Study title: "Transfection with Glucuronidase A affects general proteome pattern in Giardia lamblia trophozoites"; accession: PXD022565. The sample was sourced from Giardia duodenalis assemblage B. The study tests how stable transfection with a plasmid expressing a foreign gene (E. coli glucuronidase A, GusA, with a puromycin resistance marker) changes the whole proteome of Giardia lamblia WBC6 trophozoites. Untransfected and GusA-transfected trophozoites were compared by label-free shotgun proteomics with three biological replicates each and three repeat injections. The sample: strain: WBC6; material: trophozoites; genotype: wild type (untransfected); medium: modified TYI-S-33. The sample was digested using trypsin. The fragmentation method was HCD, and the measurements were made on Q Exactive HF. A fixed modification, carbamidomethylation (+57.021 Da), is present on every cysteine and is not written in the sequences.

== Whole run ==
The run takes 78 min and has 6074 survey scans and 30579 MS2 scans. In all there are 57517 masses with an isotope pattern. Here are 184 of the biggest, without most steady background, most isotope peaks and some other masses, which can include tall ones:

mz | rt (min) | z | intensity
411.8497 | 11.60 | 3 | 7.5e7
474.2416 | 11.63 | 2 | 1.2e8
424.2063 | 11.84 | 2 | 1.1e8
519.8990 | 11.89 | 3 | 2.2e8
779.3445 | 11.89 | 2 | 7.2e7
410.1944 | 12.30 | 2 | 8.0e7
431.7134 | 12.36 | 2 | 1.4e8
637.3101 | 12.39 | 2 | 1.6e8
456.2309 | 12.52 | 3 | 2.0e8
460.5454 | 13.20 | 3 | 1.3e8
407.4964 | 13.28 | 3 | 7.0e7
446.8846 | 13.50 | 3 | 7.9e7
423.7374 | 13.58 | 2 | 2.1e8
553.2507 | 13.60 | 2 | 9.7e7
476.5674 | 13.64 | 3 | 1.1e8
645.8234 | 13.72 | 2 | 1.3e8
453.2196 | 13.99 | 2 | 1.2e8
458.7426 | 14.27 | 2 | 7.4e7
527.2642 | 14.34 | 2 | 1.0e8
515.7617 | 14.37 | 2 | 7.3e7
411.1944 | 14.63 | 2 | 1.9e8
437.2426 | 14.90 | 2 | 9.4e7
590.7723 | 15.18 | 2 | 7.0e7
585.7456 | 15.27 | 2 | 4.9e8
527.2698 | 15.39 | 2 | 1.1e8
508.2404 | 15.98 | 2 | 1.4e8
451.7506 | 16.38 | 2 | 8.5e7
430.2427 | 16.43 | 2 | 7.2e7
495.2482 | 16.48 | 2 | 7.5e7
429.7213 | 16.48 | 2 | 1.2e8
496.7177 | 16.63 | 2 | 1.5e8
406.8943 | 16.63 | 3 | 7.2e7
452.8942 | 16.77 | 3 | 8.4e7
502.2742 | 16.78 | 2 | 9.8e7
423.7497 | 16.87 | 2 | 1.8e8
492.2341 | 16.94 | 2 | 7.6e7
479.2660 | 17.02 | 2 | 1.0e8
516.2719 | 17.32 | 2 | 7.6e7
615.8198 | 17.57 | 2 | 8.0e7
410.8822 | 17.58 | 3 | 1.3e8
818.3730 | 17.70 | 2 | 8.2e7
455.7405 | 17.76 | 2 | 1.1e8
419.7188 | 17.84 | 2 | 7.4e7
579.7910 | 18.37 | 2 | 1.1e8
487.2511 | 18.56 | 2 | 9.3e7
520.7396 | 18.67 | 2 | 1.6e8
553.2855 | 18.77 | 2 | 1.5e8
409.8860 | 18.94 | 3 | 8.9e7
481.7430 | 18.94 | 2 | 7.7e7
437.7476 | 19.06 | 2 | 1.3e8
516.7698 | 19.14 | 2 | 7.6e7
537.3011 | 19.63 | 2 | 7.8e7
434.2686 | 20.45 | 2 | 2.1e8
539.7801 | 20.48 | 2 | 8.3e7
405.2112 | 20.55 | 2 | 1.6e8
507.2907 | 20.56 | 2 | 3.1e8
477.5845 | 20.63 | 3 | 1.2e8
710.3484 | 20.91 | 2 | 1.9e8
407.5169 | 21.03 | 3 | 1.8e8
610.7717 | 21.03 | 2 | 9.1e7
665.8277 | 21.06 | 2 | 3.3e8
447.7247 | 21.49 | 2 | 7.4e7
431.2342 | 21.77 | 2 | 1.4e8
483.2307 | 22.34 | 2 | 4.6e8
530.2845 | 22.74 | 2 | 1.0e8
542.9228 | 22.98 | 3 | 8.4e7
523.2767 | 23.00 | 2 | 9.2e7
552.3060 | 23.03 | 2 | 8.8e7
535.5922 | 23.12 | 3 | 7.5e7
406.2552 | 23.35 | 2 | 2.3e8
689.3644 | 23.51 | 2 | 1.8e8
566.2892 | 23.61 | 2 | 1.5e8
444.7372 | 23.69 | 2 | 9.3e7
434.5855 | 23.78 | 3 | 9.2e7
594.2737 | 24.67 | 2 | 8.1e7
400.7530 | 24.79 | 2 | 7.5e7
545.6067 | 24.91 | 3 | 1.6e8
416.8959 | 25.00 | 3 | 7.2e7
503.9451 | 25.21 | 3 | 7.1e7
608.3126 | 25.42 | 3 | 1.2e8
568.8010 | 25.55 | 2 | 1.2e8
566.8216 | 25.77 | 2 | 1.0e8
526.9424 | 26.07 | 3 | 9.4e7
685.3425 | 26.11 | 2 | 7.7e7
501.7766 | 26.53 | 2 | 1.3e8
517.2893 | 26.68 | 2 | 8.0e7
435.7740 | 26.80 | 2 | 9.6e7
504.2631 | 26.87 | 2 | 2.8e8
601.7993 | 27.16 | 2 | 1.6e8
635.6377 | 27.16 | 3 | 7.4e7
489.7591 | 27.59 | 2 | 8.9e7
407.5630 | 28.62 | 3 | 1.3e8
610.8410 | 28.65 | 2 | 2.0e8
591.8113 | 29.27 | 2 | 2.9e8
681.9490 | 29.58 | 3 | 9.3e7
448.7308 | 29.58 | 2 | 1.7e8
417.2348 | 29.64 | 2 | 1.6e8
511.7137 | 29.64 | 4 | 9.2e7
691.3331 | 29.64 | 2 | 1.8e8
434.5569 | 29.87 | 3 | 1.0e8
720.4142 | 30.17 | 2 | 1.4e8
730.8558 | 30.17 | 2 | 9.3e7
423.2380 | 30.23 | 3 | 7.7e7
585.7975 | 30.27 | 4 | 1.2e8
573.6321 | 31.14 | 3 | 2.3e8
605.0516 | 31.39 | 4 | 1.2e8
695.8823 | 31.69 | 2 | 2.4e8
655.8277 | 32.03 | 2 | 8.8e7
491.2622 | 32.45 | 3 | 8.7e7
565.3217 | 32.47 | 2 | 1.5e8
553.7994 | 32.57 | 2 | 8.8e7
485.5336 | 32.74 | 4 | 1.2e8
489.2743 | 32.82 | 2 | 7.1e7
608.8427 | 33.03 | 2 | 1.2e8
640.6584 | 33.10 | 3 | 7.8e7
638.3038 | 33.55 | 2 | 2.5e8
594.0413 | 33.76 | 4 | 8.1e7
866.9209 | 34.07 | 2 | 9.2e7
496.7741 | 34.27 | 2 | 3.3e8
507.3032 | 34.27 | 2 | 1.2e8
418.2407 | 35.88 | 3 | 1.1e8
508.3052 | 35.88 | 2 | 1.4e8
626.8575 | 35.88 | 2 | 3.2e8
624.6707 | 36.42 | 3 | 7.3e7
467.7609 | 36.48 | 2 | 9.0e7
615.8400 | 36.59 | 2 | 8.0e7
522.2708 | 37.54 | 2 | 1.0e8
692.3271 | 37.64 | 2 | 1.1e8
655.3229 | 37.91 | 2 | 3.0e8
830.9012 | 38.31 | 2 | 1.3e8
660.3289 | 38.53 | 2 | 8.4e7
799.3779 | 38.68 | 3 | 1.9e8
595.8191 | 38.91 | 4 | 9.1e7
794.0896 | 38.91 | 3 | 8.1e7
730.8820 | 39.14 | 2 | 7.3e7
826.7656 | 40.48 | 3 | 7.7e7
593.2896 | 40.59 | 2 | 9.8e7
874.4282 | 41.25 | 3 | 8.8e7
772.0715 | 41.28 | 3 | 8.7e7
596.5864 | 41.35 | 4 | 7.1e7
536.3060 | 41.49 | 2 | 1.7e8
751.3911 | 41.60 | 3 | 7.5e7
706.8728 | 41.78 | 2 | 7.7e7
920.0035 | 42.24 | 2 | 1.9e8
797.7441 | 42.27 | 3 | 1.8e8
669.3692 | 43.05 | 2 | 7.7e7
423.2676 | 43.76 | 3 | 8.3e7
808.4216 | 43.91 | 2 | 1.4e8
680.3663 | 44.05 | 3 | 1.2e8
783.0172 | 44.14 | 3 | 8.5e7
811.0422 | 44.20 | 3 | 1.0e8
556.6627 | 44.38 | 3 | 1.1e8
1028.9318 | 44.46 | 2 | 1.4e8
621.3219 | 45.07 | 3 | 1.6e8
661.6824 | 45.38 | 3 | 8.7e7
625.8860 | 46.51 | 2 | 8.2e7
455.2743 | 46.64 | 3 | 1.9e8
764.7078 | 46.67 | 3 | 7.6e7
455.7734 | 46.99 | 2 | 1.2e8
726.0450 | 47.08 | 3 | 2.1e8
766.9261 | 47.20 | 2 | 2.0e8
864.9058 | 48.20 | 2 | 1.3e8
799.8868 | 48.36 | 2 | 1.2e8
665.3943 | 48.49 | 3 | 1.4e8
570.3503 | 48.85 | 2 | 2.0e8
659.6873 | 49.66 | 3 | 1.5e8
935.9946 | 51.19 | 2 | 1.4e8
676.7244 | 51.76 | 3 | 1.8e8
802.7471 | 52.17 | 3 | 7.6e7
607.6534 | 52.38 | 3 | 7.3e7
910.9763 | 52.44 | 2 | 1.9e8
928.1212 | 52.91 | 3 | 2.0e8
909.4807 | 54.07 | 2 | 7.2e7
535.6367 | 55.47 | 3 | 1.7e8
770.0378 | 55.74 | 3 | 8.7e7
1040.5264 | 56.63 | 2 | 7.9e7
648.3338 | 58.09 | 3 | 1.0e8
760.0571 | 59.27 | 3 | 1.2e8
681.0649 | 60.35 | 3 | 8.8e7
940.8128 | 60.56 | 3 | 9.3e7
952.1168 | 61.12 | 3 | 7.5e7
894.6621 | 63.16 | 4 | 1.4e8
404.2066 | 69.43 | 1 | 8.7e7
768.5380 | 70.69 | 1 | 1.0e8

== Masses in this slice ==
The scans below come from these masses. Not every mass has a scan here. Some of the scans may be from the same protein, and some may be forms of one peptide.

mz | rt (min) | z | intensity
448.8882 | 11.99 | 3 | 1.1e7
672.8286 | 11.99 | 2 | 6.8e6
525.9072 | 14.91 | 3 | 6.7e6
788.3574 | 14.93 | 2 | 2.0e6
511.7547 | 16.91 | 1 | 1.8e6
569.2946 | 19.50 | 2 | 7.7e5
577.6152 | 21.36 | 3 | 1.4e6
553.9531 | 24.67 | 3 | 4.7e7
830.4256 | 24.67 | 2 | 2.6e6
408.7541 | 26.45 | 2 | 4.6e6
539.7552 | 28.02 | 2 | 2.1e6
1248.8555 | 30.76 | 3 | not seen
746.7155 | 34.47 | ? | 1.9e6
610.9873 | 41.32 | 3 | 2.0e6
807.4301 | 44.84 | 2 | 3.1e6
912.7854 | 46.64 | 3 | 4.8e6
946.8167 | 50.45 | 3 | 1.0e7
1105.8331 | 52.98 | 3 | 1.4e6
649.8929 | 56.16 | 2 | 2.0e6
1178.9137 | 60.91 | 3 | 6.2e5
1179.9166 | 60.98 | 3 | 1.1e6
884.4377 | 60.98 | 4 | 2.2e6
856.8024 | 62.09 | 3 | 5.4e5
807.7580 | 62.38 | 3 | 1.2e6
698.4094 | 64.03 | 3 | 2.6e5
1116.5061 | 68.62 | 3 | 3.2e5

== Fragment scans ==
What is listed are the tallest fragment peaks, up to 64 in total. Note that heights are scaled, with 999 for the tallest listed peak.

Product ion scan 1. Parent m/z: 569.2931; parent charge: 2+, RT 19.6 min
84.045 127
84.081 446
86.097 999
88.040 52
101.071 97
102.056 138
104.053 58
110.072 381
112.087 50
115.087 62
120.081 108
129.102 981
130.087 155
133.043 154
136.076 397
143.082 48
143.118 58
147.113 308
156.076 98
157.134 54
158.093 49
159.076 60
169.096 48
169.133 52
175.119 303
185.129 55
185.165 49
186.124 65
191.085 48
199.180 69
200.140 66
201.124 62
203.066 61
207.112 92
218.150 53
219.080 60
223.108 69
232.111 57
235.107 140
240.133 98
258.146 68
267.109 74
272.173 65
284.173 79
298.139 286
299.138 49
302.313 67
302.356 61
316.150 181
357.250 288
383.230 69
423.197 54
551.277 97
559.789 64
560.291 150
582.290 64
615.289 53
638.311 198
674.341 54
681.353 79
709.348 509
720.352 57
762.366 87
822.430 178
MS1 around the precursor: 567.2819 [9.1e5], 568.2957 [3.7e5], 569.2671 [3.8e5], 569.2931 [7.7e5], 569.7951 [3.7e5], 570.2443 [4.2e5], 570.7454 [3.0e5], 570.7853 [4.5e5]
Peak labels:
y1: 175.12
y5: 551.28
y6: 638.31
y7: 709.35
y8: 822.43
b2: 203.07
b3: 316.15
b7: 674.34
y1-NH3: 158.09
b3-H2O: 298.14
a1: 88.04
precursor-H2O²⁺: 560.29
immonium L/I: 86.10
immonium R-NH3: 112.09
Top hit: DSLIASSSTTR
Chance of being right: 99%

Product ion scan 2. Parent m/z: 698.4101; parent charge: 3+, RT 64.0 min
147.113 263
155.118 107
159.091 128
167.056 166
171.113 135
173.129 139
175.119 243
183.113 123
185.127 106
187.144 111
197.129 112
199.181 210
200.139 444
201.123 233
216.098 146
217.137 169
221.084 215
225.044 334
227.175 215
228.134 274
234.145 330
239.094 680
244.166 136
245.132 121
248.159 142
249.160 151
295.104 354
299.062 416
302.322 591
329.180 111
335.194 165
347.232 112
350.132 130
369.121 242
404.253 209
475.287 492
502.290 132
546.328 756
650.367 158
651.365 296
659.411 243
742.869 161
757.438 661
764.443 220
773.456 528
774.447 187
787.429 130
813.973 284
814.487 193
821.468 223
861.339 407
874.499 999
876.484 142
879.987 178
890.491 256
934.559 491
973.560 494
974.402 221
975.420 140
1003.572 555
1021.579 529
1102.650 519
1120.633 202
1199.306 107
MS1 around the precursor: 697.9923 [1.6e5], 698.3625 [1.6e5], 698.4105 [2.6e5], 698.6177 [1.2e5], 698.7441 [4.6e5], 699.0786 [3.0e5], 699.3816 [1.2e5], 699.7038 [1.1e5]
Peak labels:
y1: 147.11
y2: 234.15
y3: 347.23
y4: 404.25
y5: 475.29
y6: 546.33
y7: 659.41
y8: 773.46
y9: 874.50
y10: 973.56
b2: 227.18
b6: 651.37
b7: 764.44
b8: 821.47
b9: 934.56
b10: 1021.58
b11: 1120.63
b15²⁺: 774.45
b10-H2O: 1003.57
b10-H2O²⁺: 502.29
b11-H2O: 1102.65
a2: 199.18
int LG: 171.11
int LS-CO: 173.13
int LS-H2O: 183.11
int LA: 185.13
int NL-CO: 200.14
int LS: 201.12
int TN: 216.10
int NL: 228.13
int TNL: 329.18
Top hit: LLGMHVIGLSVVTNLAAGLSK
Chance of being right: 99%

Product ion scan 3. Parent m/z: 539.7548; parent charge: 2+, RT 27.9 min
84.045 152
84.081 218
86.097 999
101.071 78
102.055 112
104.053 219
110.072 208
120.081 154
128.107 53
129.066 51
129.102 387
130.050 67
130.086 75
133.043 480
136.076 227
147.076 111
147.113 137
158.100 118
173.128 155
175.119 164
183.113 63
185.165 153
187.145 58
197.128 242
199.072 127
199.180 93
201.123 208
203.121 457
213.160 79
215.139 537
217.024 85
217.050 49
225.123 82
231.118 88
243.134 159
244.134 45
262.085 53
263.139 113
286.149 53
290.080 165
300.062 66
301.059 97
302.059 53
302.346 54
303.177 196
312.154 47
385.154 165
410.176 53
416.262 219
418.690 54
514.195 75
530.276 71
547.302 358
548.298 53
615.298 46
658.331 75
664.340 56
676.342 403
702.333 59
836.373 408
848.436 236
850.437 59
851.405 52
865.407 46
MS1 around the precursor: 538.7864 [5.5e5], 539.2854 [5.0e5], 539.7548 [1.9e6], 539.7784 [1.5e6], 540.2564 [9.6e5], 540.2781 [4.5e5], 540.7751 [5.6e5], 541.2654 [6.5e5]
Peak labels:
y1: 147.08
y2: 303.18
y3: 416.26
y4: 547.30
y5: 676.34
y6: 836.37
y6²⁺: 418.69
b2: 243.13
y1-H2O: 129.07
y1-NH3: 130.05
y2-NH3: 286.15
y4-NH3: 530.28
y5-H2O: 658.33
y6-NH3²⁺: 410.18
b2-H2O: 225.12
b3-H2O: 385.15
b4-H2O: 514.20
a1: 102.06
a2: 215.14
int CE-CO: 262.09
int CE: 290.08
immonium E-H2O: 84.05
immonium L/I: 86.10
immonium Q: 101.07
immonium M: 104.05
immonium C(cam): 133.04
Top hit: ELCEMLRQ
Chance of being right: 99%

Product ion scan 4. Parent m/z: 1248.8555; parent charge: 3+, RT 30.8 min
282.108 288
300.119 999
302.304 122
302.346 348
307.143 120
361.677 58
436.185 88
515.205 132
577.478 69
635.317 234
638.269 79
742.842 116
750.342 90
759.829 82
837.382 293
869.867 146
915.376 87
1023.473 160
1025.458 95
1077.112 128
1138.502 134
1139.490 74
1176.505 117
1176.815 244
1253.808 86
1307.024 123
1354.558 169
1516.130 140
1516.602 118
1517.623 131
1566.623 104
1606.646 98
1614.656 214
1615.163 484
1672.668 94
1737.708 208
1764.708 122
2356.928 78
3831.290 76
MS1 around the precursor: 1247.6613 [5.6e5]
Peak labels:
y2: 307.14
y3: 436.19
y5: 635.32
y6: 750.34
y7: 837.38
y9: 1023.47
y10: 1138.50
y12: 1354.56
y13: 1517.62
y15: 1737.71
y21: 2356.93
y28²⁺: 1516.13
y29²⁺: 1566.62
y30²⁺: 1615.16
y31²⁺: 1672.67
y33²⁺: 1764.71
y33³⁺: 1176.82
b5: 515.21
y30-NH3²⁺: 1606.65
int PSD-H2O: 282.11
int PSD: 300.12
Top hit: TNPSDPTGTCVSAVDCQ[+0.9840]GSAGYYTDDSVSDAKECK selected as M+1
Chance of being right: 75%
Competing matches: TNPSDPTGTCVSAVDCQGSAGYYTDDSVSDAKECK selected as M+2 15%
The extra dalton could be deamidation or an isotope peak.

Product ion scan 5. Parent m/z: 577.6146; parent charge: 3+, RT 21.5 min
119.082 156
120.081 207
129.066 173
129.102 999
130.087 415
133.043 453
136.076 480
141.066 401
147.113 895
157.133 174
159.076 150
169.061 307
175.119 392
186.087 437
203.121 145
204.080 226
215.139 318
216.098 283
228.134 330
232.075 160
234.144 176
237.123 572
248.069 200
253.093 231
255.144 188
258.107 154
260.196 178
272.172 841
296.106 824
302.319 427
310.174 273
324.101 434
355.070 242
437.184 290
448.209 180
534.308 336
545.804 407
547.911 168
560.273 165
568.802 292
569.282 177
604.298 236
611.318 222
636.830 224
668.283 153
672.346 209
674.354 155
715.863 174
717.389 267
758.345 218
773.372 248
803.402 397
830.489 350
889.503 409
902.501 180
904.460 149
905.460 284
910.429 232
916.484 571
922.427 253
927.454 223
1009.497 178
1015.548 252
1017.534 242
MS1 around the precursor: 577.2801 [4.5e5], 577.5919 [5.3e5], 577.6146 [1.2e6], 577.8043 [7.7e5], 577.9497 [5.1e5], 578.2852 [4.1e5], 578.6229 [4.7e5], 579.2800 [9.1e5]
Peak labels:
y1: 147.11
y5: 674.35
y6: 803.40
y7: 916.48
y8: 1015.55
y10²⁺: 636.83
y11²⁺: 672.35
y12²⁺: 715.86
y13²⁺: 773.37
b2: 186.09
y1-H2O: 129.10
y1-NH3: 130.09
b2-NH3: 169.06
b9-H2O: 910.43
Top hit: ANDSAEQVIEEQNRK
Chance of being right: 99%

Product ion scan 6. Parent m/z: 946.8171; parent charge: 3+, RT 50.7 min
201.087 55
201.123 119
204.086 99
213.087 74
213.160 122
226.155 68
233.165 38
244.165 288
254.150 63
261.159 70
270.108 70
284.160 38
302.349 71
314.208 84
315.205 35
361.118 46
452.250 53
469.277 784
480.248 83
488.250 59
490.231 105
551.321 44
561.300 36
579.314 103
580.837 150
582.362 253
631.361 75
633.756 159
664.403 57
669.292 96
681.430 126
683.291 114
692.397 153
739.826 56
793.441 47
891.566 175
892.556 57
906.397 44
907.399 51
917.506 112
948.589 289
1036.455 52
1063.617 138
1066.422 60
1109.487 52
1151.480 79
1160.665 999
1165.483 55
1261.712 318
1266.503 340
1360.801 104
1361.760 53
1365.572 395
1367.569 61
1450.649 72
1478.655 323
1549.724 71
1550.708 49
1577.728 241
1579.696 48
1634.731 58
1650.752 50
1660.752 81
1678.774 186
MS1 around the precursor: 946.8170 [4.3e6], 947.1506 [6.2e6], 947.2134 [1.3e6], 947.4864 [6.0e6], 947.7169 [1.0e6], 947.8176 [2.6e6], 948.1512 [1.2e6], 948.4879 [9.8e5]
Peak labels:
y2: 244.17
y3: 315.21
y5: 469.28
y6: 582.36
y7: 681.43
y9: 891.57
y10: 948.59
y11: 1063.62
y12: 1160.67
y12²⁺: 580.84
y13: 1261.71
y13²⁺: 631.36
b2: 201.09
b3: 361.12
b9: 1036.46
b10: 1151.48
b11: 1266.50
b11²⁺: 633.76
b12: 1365.57
b12²⁺: 683.29
b13: 1478.66
b13²⁺: 739.83
b14: 1577.73
b15: 1678.77
y2-H2O: 226.16
y5-NH3: 452.25
y7-NH3: 664.40
b15-H2O: 1660.75
a14: 1549.72
int VT: 201.12
int PD: 213.09
int VL: 213.16
int PDG: 270.11
int LVT: 314.21
int PDGPI: 480.25
int PDGPIV: 579.31
Top hit: AECGGYRIEDDVLVTPDGPIVLPGAPK
Chance of being right: 99%

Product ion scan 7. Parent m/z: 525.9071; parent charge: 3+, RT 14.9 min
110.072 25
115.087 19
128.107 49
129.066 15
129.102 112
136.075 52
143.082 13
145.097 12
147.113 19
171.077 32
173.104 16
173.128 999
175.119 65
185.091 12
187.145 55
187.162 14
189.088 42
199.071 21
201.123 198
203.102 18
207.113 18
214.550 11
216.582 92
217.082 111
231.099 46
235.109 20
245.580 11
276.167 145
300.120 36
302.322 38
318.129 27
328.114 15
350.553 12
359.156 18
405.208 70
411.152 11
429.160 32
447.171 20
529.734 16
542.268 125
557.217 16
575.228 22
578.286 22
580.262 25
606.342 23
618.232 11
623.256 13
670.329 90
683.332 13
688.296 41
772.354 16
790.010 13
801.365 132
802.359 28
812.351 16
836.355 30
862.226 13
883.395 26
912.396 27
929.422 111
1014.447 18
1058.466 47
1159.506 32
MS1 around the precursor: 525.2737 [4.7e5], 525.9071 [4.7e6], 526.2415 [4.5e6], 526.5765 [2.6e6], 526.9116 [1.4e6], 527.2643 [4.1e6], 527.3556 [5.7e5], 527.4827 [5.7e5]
Peak labels:
y1: 175.12
y2: 276.17
y3: 405.21
y4: 542.27
y5: 670.33
y6: 801.37
y7: 929.42
y8: 1058.47
y8²⁺: 529.73
y9: 1159.51
y9²⁺: 580.26
y11²⁺: 688.30
b2: 201.12
y7-NH3: 912.40
a2: 173.13
int TD-CO: 189.09
int TD-H2O: 199.07
int TE-CO: 203.10
int TD: 217.08
int TE: 231.10
int TDT-H2O: 300.12
int TDT: 318.13
int TEQ: 359.16
int TDTE: 447.17
immonium H: 110.07
Top hit: TVTDTEQMQHETR
Chance of being right: 99%

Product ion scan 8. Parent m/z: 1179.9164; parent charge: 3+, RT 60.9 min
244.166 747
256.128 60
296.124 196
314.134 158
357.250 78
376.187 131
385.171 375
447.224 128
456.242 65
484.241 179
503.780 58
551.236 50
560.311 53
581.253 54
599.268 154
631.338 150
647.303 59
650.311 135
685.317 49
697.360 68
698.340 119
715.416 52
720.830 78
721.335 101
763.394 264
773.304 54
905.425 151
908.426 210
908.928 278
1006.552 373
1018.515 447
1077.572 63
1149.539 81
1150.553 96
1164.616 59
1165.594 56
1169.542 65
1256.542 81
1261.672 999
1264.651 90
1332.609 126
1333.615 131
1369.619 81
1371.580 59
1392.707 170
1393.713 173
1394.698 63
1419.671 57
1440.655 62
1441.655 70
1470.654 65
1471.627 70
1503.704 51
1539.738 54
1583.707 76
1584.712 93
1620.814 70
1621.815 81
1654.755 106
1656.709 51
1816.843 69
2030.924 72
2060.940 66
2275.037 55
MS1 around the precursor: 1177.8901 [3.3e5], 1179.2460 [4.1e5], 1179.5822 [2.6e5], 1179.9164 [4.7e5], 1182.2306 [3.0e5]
Peak labels:
y2: 244.17
y3: 357.25
y6: 715.42
y9: 1006.55
y9²⁺: 503.78
y10: 1077.57
y11: 1164.62
y12: 1261.67
y12²⁺: 631.34
y13: 1392.71
y15: 1620.81
b6: 599.27
b7: 698.34
b12: 1371.58
b13: 1470.65
b14: 1583.71
b15: 1654.76
y23-NH3²⁺: 1264.65
b6-H2O: 581.25
int PSA: 256.13
int PSE-H2O: 296.12
int PSE: 314.13
int FLD: 376.19
int PSEA: 385.17
int AFLD: 447.22
int PSEAV: 484.24
int PGHCV: 551.24
int PSEAVY: 647.30
int PGHCVV: 650.31
y13 13C: 1393.71
b14 13C: 1584.71
y15 13C: 1621.82
Top hit: DVPSEAVYEDEHVLAFLDIMPSAPGHCVVIPK selected as M+3
Chance of being right: 90%

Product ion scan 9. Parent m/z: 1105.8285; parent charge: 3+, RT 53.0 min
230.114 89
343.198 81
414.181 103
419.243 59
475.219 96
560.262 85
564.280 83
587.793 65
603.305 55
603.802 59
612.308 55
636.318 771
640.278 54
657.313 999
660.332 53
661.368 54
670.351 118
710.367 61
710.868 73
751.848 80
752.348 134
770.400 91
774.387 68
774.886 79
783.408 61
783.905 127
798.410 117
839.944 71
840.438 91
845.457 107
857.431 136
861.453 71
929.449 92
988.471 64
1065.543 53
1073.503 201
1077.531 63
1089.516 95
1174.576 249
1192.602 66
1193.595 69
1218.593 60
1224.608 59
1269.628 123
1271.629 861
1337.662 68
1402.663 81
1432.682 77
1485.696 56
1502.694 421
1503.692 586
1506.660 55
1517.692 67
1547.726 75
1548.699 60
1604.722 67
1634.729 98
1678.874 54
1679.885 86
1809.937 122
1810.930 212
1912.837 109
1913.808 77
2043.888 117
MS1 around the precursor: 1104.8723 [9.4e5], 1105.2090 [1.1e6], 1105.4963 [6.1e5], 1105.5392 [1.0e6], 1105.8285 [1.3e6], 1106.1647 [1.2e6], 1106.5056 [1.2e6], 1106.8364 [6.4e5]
Peak labels:
y3: 419.24
y5: 661.37
y7: 861.45
y9: 1077.53
y10: 1174.58
y10²⁺: 587.79
y11: 1271.63
y11²⁺: 636.32
y12: 1402.66
y13: 1517.69
y14: 1604.72
b6: 670.35
b7: 798.41
b8: 929.45
b10: 1073.50
b12: 1269.63
b13: 1432.68
b14: 1547.73
b17: 1912.84
b18: 2043.89
int PVYD: 475.22
Top hit: DRDGLIQMGSPVYDYSDMPPSEAELEMLR selected as M+1
Chance of being right: 90%

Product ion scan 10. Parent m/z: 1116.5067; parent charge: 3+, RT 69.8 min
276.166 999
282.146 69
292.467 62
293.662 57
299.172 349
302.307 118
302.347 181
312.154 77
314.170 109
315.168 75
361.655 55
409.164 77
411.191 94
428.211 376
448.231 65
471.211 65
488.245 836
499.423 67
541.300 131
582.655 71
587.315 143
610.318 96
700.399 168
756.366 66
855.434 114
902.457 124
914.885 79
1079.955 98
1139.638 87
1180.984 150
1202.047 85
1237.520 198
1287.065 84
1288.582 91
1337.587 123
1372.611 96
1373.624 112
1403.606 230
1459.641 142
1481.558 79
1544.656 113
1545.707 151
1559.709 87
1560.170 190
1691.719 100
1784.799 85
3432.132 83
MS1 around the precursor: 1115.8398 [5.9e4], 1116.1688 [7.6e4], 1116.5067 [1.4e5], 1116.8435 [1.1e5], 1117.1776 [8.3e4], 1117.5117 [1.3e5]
Peak labels: no assignments
Top hit: no confident match

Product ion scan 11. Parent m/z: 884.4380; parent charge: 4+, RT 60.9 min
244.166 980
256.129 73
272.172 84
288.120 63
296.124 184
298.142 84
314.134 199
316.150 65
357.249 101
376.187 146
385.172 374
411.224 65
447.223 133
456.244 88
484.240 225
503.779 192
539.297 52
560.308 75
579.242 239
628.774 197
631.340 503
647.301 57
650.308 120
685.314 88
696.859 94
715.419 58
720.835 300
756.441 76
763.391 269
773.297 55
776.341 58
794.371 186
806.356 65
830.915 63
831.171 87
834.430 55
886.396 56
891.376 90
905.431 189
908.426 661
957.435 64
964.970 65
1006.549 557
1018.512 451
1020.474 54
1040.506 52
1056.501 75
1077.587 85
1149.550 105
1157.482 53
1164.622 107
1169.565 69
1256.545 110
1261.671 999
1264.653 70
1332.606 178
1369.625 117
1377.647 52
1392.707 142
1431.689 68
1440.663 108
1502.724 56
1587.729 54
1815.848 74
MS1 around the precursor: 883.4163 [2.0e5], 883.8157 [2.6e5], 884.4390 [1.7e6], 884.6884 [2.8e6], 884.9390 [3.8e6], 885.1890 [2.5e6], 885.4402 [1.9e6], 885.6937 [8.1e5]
Peak labels:
y2: 244.17
y3: 357.25
y6: 715.42
y9: 1006.55
y9²⁺: 503.78
y10: 1077.59
y10²⁺: 539.30
y11: 1164.62
y12: 1261.67
y12²⁺: 631.34
y13: 1392.71
y13²⁺: 696.86
y30⁴⁺: 830.92
int PSA: 256.13
int SEA: 288.12
int PSE-H2O: 296.12
int PSE: 314.13
int FLD: 376.19
int PSEA: 385.17
int AFLD: 447.22
int PSEAV: 484.24
int PSEAVY: 647.30
int PGHCVV: 650.31
y30⁴⁺ 13C: 831.17
Top hit: DVPSEAVYEDEHVLAFLDIMPSAPGHCVVIPK
Chance of being right: 90%

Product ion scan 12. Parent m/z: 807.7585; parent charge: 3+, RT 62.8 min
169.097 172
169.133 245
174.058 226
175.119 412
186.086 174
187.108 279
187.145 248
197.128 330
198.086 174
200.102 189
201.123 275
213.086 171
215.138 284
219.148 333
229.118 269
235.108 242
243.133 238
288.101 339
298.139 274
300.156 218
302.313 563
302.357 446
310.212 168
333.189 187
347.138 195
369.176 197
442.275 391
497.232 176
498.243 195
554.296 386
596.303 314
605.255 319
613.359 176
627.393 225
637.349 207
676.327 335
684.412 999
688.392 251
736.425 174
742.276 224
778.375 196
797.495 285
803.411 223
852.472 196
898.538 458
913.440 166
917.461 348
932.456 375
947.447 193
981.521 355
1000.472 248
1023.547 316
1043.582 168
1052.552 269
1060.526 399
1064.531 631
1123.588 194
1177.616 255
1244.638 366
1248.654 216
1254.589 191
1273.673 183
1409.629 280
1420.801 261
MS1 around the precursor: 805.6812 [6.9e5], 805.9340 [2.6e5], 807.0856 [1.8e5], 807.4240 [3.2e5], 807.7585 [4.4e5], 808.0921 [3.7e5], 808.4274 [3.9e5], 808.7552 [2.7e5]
Peak labels:
y1: 175.12
y3: 333.19
y6: 688.39
y7: 803.41
y8: 917.46
y9: 1064.53
y10: 1177.62
y11: 1248.65
b5: 613.36
b8: 947.45
b9: 1060.53
b11: 1244.64
Top hit: KLEELCSSLIAIFNDEIIGTR
Chance of being right: 99%

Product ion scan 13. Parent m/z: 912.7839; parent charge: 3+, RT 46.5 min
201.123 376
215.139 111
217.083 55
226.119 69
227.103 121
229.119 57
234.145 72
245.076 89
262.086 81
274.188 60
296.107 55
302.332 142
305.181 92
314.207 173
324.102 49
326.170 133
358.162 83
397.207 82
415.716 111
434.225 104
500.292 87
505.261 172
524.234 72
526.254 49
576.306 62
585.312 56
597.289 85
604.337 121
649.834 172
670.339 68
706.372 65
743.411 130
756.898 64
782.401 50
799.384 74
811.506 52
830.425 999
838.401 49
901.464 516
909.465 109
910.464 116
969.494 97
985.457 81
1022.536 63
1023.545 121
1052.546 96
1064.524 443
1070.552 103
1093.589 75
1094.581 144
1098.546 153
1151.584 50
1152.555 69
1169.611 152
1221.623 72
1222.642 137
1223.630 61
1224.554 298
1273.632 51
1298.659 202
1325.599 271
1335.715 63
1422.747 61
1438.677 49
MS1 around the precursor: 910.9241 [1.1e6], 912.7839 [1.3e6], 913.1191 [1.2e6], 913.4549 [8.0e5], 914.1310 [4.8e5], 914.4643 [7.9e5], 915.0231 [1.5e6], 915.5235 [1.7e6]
Peak labels:
y2: 234.15
y3: 305.18
y4: 434.23
y5: 505.26
y6: 604.34
y8: 830.43
y8²⁺: 415.72
y9: 901.46
y10: 1064.52
y11: 1224.55
y12: 1325.60
y13: 1438.68
b2: 201.12
b3: 314.21
b4: 500.29
b6: 743.41
b8: 969.49
b9: 1070.55
b10: 1169.61
b10²⁺: 585.31
b11: 1298.66
b11²⁺: 649.83
b12²⁺: 706.37
b13²⁺: 756.90
b9-H2O: 1052.55
b10-H2O²⁺: 576.31
int LT: 215.14
int PE: 227.10
int VE: 229.12
int TC: 262.09
int CY-CO: 296.11
int CY: 324.10
int PEV: 326.17
int APEV: 397.21
int PEVAE: 526.25
int PEVAEA: 597.29
Top hit: TVLWKDPETVELTCYAPEVAEASK
Chance of being right: 99%

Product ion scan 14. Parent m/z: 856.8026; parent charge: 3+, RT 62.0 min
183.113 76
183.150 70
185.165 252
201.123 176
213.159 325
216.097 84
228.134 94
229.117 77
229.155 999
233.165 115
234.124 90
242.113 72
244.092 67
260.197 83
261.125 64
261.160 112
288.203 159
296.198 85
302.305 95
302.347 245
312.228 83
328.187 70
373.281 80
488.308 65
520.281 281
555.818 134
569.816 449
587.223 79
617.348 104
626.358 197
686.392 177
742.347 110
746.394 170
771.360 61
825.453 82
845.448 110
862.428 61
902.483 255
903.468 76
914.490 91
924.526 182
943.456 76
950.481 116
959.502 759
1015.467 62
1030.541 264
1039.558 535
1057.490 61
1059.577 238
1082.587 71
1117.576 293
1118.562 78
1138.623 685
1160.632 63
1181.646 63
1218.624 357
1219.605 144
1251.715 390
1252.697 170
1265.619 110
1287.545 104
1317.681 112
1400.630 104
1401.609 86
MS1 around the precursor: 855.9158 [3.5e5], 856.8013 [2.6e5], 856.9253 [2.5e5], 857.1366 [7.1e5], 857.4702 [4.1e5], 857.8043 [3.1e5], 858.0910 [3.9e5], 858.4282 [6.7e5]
Peak labels:
y2: 260.20
y3: 373.28
y4: 488.31
y5: 617.35
y6: 746.39
y8: 902.48
y9: 959.50
y10: 1030.54
y11: 1117.58
y12: 1218.62
y13: 1317.68
b2: 261.16
b7: 825.45
b8: 924.53
b9: 1039.56
b9²⁺: 520.28
b10: 1138.62
b10²⁺: 569.82
b11: 1251.72
b11²⁺: 626.36
a2: 233.17
int SL-H2O: 183.11
int LV-CO: 185.17
int SL: 201.12
int LV: 213.16
int SAG: 216.10
int VQ: 228.13
int VE: 229.12
int VIV: 312.23
int LVD: 328.19
Top hit: FLVQHSLVDVIVTSAGGVEEDIIK
Chance of being right: 99%

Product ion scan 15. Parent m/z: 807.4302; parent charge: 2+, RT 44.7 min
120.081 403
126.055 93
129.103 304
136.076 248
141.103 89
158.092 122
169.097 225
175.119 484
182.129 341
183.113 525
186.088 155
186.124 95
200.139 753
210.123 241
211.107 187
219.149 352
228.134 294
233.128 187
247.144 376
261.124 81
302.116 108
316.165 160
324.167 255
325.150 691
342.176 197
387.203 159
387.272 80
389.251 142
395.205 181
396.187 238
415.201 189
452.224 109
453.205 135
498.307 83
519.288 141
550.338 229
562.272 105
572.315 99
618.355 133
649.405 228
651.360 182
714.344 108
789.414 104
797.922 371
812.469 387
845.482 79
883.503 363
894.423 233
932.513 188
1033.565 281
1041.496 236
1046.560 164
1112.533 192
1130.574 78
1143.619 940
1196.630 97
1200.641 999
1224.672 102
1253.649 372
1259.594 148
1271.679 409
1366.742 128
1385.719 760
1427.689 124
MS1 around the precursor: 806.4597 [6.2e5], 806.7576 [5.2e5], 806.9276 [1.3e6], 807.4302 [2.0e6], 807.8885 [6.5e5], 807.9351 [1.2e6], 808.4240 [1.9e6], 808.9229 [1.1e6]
Peak labels:
y1: 175.12
y3: 387.27
y4: 550.34
y5: 649.41
y6: 812.47
y7: 883.50
y8: 1046.56
y9: 1143.62
y9²⁺: 572.32
y10: 1200.64
y11: 1271.68
y12: 1385.72
b2: 228.13
b3: 342.18
y1-NH3: 158.09
b2-H2O: 210.12
b2-NH3: 211.11
b3-H2O: 324.17
b3-NH3: 325.15
b4-H2O: 395.21
b4-NH3: 396.19
b5-H2O: 452.22
b5-NH3: 453.21
a2: 200.14
precursor-H2O²⁺: 797.92
int NA: 186.09
int PY-CO: 233.13
int PY: 261.12
immonium Y: 136.08
Top hit: QVNAGPYAYVYLVR selected as M+1
Chance of being right: 99%

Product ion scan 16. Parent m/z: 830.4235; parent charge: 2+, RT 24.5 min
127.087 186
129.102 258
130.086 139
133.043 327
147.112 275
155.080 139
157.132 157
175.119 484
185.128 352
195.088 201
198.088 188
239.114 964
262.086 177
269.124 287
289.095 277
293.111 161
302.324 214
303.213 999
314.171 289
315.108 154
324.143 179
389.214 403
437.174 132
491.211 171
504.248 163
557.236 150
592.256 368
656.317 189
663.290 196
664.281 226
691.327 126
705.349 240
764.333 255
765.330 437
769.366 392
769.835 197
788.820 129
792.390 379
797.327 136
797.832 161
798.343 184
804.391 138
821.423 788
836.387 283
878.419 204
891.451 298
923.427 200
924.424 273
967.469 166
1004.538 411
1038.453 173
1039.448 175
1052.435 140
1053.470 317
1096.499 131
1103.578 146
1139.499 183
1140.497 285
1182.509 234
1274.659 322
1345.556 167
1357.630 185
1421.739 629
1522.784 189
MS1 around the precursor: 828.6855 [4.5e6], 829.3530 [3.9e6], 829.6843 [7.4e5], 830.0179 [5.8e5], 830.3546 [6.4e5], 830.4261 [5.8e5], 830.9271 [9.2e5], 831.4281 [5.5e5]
Peak labels:
y1: 175.12
y2: 303.21
y6: 691.33
y7: 792.39
y8: 891.45
y9: 1004.54
y12: 1274.66
y13: 1421.74
y14: 1522.78
b2: 239.11
b6: 656.32
b13: 1357.63
precursor-H2O²⁺: 821.42
Top hit: HTFGNVLVTGTDDKR
Chance of being right: 99%

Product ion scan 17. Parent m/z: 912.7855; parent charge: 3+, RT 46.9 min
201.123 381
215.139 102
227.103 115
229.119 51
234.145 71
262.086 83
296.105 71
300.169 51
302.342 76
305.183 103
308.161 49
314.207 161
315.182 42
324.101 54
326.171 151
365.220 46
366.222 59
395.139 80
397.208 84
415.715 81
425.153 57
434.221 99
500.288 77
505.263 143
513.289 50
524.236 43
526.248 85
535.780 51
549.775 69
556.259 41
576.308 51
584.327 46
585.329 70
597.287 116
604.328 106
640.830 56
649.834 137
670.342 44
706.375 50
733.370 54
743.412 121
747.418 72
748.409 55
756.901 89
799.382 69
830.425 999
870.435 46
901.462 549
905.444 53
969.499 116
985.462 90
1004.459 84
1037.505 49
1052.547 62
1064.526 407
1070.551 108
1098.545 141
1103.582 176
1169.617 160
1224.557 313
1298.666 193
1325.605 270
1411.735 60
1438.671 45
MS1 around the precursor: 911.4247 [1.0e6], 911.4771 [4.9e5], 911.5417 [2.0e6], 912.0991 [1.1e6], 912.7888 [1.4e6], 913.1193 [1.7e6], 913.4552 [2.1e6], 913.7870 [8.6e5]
The same precursor as scan 13 and at about the same time. Recurring here: scan 13's y6, y8, y8²⁺, y9, y10, y11, y12 and y13.
Peak labels:
y2: 234.15
y3: 305.18
y4: 434.22
y5: 505.26
y6: 604.33
y7: 733.37
y8: 830.43
y8²⁺: 415.72
y9: 901.46
y10: 1064.53
y11: 1224.56
y12: 1325.61
y13: 1438.67
b2: 201.12
b3: 314.21
b4: 500.29
b6: 743.41
b8: 969.50
b9: 1070.55
b9²⁺: 535.78
b10: 1169.62
b11: 1298.67
b11²⁺: 649.83
b12: 1411.74
b12²⁺: 706.38
b13²⁺: 756.90
b9-H2O: 1052.55
b10-H2O²⁺: 576.31
b11-H2O²⁺: 640.83
int LT: 215.14
int PE: 227.10
int VE: 229.12
int TC: 262.09
int CY-CO: 296.11
int LW: 300.17
int PEV-H2O: 308.16
int WK: 315.18
int CY: 324.10
int PEV: 326.17
int CYA: 395.14
int APEV: 397.21
int PEVAE: 526.25
int PETVE: 556.26
int PEVAEA: 597.29
Top hit: TVLWKDPETVELTCYAPEVAEASK
Chance of being right: 99%

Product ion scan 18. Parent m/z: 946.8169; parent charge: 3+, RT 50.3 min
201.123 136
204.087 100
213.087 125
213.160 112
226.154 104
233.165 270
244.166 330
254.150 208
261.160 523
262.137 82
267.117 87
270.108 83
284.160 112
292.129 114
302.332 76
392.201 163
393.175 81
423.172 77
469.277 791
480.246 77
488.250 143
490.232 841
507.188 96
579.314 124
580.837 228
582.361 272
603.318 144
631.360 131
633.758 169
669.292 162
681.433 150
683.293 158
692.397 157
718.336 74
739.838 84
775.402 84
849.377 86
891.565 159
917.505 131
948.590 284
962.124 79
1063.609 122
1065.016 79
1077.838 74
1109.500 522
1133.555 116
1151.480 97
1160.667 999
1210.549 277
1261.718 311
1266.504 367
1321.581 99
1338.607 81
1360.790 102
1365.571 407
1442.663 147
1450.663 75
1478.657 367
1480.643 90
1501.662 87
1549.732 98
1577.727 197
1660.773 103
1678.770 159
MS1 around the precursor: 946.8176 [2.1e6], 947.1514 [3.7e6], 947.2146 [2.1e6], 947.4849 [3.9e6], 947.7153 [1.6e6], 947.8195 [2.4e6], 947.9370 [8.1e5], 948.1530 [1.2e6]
Same precursor as scan 6 and at about the same time. Shared peaks include that scan's y7, y9, y10, y11, y12, y12²⁺, y13 and y13²⁺.
Peak labels:
y2: 244.17
y5: 469.28
y6: 582.36
y7: 681.43
y9: 891.57
y10: 948.59
y11: 1063.61
y12: 1160.67
y12²⁺: 580.84
y13: 1261.72
y13²⁺: 631.36
y14: 1360.79
b10: 1151.48
b11: 1266.50
b11²⁺: 633.76
b12: 1365.57
b12²⁺: 683.29
b13: 1478.66
b13²⁺: 739.84
b14: 1577.73
b15: 1678.77
y2-H2O: 226.15
b15-H2O: 1660.77
a13: 1450.66
a14: 1549.73
int VT: 201.12
int PD: 213.09
int VL: 213.16
int PDG: 270.11
int PDGPI: 480.25
int PDGPIV: 579.31
Top hit: AECGGYRIEDDVLVTPDGPIVLPGAPK
Chance of being right: 99%

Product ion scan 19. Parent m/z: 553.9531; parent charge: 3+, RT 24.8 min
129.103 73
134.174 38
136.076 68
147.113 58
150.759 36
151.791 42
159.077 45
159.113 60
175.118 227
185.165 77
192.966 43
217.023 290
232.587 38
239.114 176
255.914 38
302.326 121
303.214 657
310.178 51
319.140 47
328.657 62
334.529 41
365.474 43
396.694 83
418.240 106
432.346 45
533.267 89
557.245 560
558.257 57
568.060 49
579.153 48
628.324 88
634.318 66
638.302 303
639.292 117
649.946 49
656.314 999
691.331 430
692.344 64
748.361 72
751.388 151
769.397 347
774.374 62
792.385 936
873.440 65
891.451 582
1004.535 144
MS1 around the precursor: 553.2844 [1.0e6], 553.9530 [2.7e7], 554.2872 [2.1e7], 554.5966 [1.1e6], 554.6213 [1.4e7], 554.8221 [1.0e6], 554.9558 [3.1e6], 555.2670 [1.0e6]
The same neutral mass as scan 16, at another charge and at about the same time. The peaks in common include scan 16's b2, b6, y1, y2, y6, y7, y8 and y9.
Peak labels:
y1: 175.12
y2: 303.21
y3: 418.24
y4: 533.27
y5: 634.32
y6: 691.33
y7: 792.39
y7²⁺: 396.69
y8: 891.45
y9: 1004.54
b2: 239.11
b5: 557.25
b6: 656.31
b6²⁺: 328.66
b7: 769.40
y7-H2O: 774.37
y8-H2O: 873.44
b6-H2O: 638.30
b6-NH3: 639.29
b7-H2O: 751.39
int TG: 159.08
int FGN: 319.14
Top hit: HTFGNVLVTGTDDKR
Chance of being right: 99%

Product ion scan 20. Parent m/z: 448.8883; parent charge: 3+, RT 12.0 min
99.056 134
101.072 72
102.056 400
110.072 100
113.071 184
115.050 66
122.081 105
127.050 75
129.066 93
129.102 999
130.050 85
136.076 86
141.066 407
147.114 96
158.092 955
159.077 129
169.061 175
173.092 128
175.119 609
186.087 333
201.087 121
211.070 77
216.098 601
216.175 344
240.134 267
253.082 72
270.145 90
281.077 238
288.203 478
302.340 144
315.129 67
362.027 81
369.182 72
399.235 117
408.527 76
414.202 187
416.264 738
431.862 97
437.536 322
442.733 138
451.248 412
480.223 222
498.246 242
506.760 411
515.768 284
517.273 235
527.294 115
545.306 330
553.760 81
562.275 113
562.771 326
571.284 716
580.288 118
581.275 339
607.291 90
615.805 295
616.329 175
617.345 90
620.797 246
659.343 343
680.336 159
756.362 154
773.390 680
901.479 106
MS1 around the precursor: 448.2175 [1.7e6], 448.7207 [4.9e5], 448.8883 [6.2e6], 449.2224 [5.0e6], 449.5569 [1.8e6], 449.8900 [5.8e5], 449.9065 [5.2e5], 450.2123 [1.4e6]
Peak labels:
y1: 175.12
y2: 288.20
y3: 416.26
y4: 545.31
y5: 659.34
y6: 773.39
y7: 901.48
y7²⁺: 451.25
y8²⁺: 515.77
y9²⁺: 580.29
y10²⁺: 615.81
b2: 186.09
b3: 315.13
y3-NH3: 399.24
y4-H2O: 527.29
y6-NH3: 756.36
y7-NH3²⁺: 442.73
y8-H2O²⁺: 506.76
y9-H2O²⁺: 571.28
y10-NH3²⁺: 607.29
b2-NH3: 169.06
a2: 158.09
int AE-CO: 173.09
int AE: 201.09
immonium Q: 101.07
immonium E: 102.06
Top hit: NAEEKNNEQLR
Chance of being right: 99%

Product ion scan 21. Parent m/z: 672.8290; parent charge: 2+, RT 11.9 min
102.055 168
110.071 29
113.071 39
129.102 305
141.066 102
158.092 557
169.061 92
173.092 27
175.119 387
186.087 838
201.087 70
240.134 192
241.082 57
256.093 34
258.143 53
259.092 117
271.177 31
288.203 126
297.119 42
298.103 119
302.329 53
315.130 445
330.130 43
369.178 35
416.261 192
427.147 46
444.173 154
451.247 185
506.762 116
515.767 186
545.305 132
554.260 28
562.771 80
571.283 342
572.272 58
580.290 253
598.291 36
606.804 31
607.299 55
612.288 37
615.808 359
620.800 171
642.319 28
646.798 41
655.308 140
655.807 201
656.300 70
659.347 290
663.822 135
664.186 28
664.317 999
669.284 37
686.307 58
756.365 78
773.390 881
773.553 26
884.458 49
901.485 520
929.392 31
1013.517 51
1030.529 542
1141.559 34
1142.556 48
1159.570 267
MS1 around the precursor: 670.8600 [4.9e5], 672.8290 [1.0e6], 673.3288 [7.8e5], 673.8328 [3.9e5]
Same neutral mass as scan 20, in a different charge state and at about the same time. Shared peaks include that scan's y4, y5, y6, y7, y7²⁺, y8²⁺, y9²⁺ and y10²⁺.
Peak labels:
y1: 175.12
y2: 288.20
y3: 416.26
y4: 545.31
y5: 659.35
y6: 773.39
y7: 901.49
y7²⁺: 451.25
y8: 1030.53
y8²⁺: 515.77
y9: 1159.57
y9²⁺: 580.29
y10²⁺: 615.81
b2: 186.09
b3: 315.13
b4: 444.17
b5: 572.27
b6: 686.31
b8: 929.39
y2-NH3: 271.18
y5-NH3: 642.32
y6-NH3: 756.37
y7-NH3: 884.46
y8-H2O²⁺: 506.76
y9-H2O: 1141.56
y9-H2O²⁺: 571.28
y10-H2O²⁺: 606.80
y10-NH3²⁺: 607.30
b2-NH3: 169.06
b3-H2O: 297.12
b3-NH3: 298.10
b4-NH3: 427.15
b5-H2O: 554.26
b6-NH3: 669.28
a2: 158.09
precursor-H2O²⁺: 663.82
precursor-NH3²⁺: 664.32
int AE-CO: 173.09
int AE: 201.09
int EK-H2O: 240.13
int EE-H2O: 241.08
int EK: 258.14
int EE: 259.09
int AEE: 330.13
immonium E: 102.06
Top hit: NAEEKNNEQLR
Chance of being right: 99%

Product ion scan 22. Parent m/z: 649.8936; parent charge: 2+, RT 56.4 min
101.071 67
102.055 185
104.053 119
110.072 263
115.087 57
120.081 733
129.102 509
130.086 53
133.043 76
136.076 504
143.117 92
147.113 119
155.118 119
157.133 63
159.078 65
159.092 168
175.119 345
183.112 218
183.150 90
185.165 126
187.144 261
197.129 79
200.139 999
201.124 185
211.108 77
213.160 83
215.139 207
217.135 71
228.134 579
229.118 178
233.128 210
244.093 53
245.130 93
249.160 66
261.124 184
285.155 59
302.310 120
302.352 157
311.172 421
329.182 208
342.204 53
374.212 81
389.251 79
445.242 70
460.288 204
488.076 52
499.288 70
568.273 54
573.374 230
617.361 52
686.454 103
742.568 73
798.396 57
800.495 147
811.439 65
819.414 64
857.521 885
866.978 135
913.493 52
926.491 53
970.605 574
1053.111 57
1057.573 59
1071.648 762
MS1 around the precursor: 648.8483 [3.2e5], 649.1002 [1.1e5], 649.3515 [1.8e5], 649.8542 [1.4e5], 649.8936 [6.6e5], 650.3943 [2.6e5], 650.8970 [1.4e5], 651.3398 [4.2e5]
Peak labels:
y1: 175.12
y3: 389.25
y4: 460.29
y5: 573.37
y6: 686.45
y7: 800.50
y8: 857.52
y9: 970.61
y10: 1071.65
b2: 228.13
b3: 329.18
b5: 499.29
b2-NH3: 211.11
b3-H2O: 311.17
a2: 200.14
int LT-CO: 187.14
int LT-H2O: 197.13
int LT: 215.14
int LGN: 285.16
Top hit: NLTLGNLIATLR
Chance of being right: 99%

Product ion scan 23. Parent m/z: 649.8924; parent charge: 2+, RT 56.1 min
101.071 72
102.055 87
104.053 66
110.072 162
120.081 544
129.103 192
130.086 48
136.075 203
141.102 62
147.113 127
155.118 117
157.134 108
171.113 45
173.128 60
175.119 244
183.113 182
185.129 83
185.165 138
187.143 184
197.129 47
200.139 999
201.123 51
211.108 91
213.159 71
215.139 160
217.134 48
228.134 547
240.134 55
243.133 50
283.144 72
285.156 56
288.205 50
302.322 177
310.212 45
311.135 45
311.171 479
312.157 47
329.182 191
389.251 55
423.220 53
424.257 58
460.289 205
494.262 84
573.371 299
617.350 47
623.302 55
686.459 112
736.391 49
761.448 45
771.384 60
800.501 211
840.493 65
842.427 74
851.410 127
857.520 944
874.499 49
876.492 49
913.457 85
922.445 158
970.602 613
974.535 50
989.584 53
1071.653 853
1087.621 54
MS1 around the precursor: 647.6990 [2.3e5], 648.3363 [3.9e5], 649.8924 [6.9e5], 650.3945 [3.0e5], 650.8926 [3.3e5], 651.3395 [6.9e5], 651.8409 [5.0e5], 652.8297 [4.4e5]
Same precursor as scan 22 and at about the same time. Shared peaks include that scan's y3, y4, y5, y6, y7, y8, y9 and y10.
Peak labels:
y1: 175.12
y2: 288.21
y3: 389.25
y4: 460.29
y5: 573.37
y6: 686.46
y7: 800.50
y8: 857.52
y9: 970.60
y10: 1071.65
b2: 228.13
b3: 329.18
y8-NH3: 840.49
b2-NH3: 211.11
b3-H2O: 311.17
b3-NH3: 312.16
b4-H2O: 424.26
a2: 200.14
int IA-CO: 157.13
int LG: 171.11
int IA: 185.13
int LT-CO: 187.14
int LT-H2O: 197.13
int LT: 215.14
int LGN: 285.16
Top hit: NLTLGNLIATLR
Chance of being right: 99%

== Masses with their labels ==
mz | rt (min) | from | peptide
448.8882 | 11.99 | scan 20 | NAEEKNNEQLR
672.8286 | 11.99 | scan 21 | NAEEKNNEQLR
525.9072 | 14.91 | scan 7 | TVTDTEQMQHETR
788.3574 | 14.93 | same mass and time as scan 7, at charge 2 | TVTDTEQMQHETR
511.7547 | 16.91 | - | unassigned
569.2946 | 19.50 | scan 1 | DSLIASSSTTR
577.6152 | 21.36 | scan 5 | ANDSAEQVIEEQNRK
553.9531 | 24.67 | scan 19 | HTFGNVLVTGTDDKR
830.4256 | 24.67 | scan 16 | HTFGNVLVTGTDDKR
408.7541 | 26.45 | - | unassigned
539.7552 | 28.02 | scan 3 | ELCEMLRQ
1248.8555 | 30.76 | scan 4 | TNPSDPTGTCVSAVDCQ[+0.9840]GSAGYYTDDSVSDAKECK selected as M+1 (uncertain)
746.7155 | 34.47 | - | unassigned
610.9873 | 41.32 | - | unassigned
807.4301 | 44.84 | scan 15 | QVNAGPYAYVYLVR selected as M+1
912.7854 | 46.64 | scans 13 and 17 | TVLWKDPETVELTCYAPEVAEASK
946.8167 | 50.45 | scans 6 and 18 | AECGGYRIEDDVLVTPDGPIVLPGAPK
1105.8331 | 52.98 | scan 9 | DRDGLIQMGSPVYDYSDMPPSEAELEMLR selected as M+1
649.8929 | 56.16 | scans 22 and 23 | NLTLGNLIATLR
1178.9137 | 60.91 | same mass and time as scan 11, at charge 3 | DVPSEAVYEDEHVLAFLDIMPSAPGHCVVIPK
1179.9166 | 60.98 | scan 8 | DVPSEAVYEDEHVLAFLDIMPSAPGHCVVIPK selected as M+3
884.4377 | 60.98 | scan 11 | DVPSEAVYEDEHVLAFLDIMPSAPGHCVVIPK
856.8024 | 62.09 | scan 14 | FLVQHSLVDVIVTSAGGVEEDIIK
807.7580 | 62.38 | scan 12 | KLEELCSSLIAIFNDEIIGTR
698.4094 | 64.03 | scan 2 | LLGMHVIGLSVVTNLAAGLSK
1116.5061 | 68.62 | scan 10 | unassigned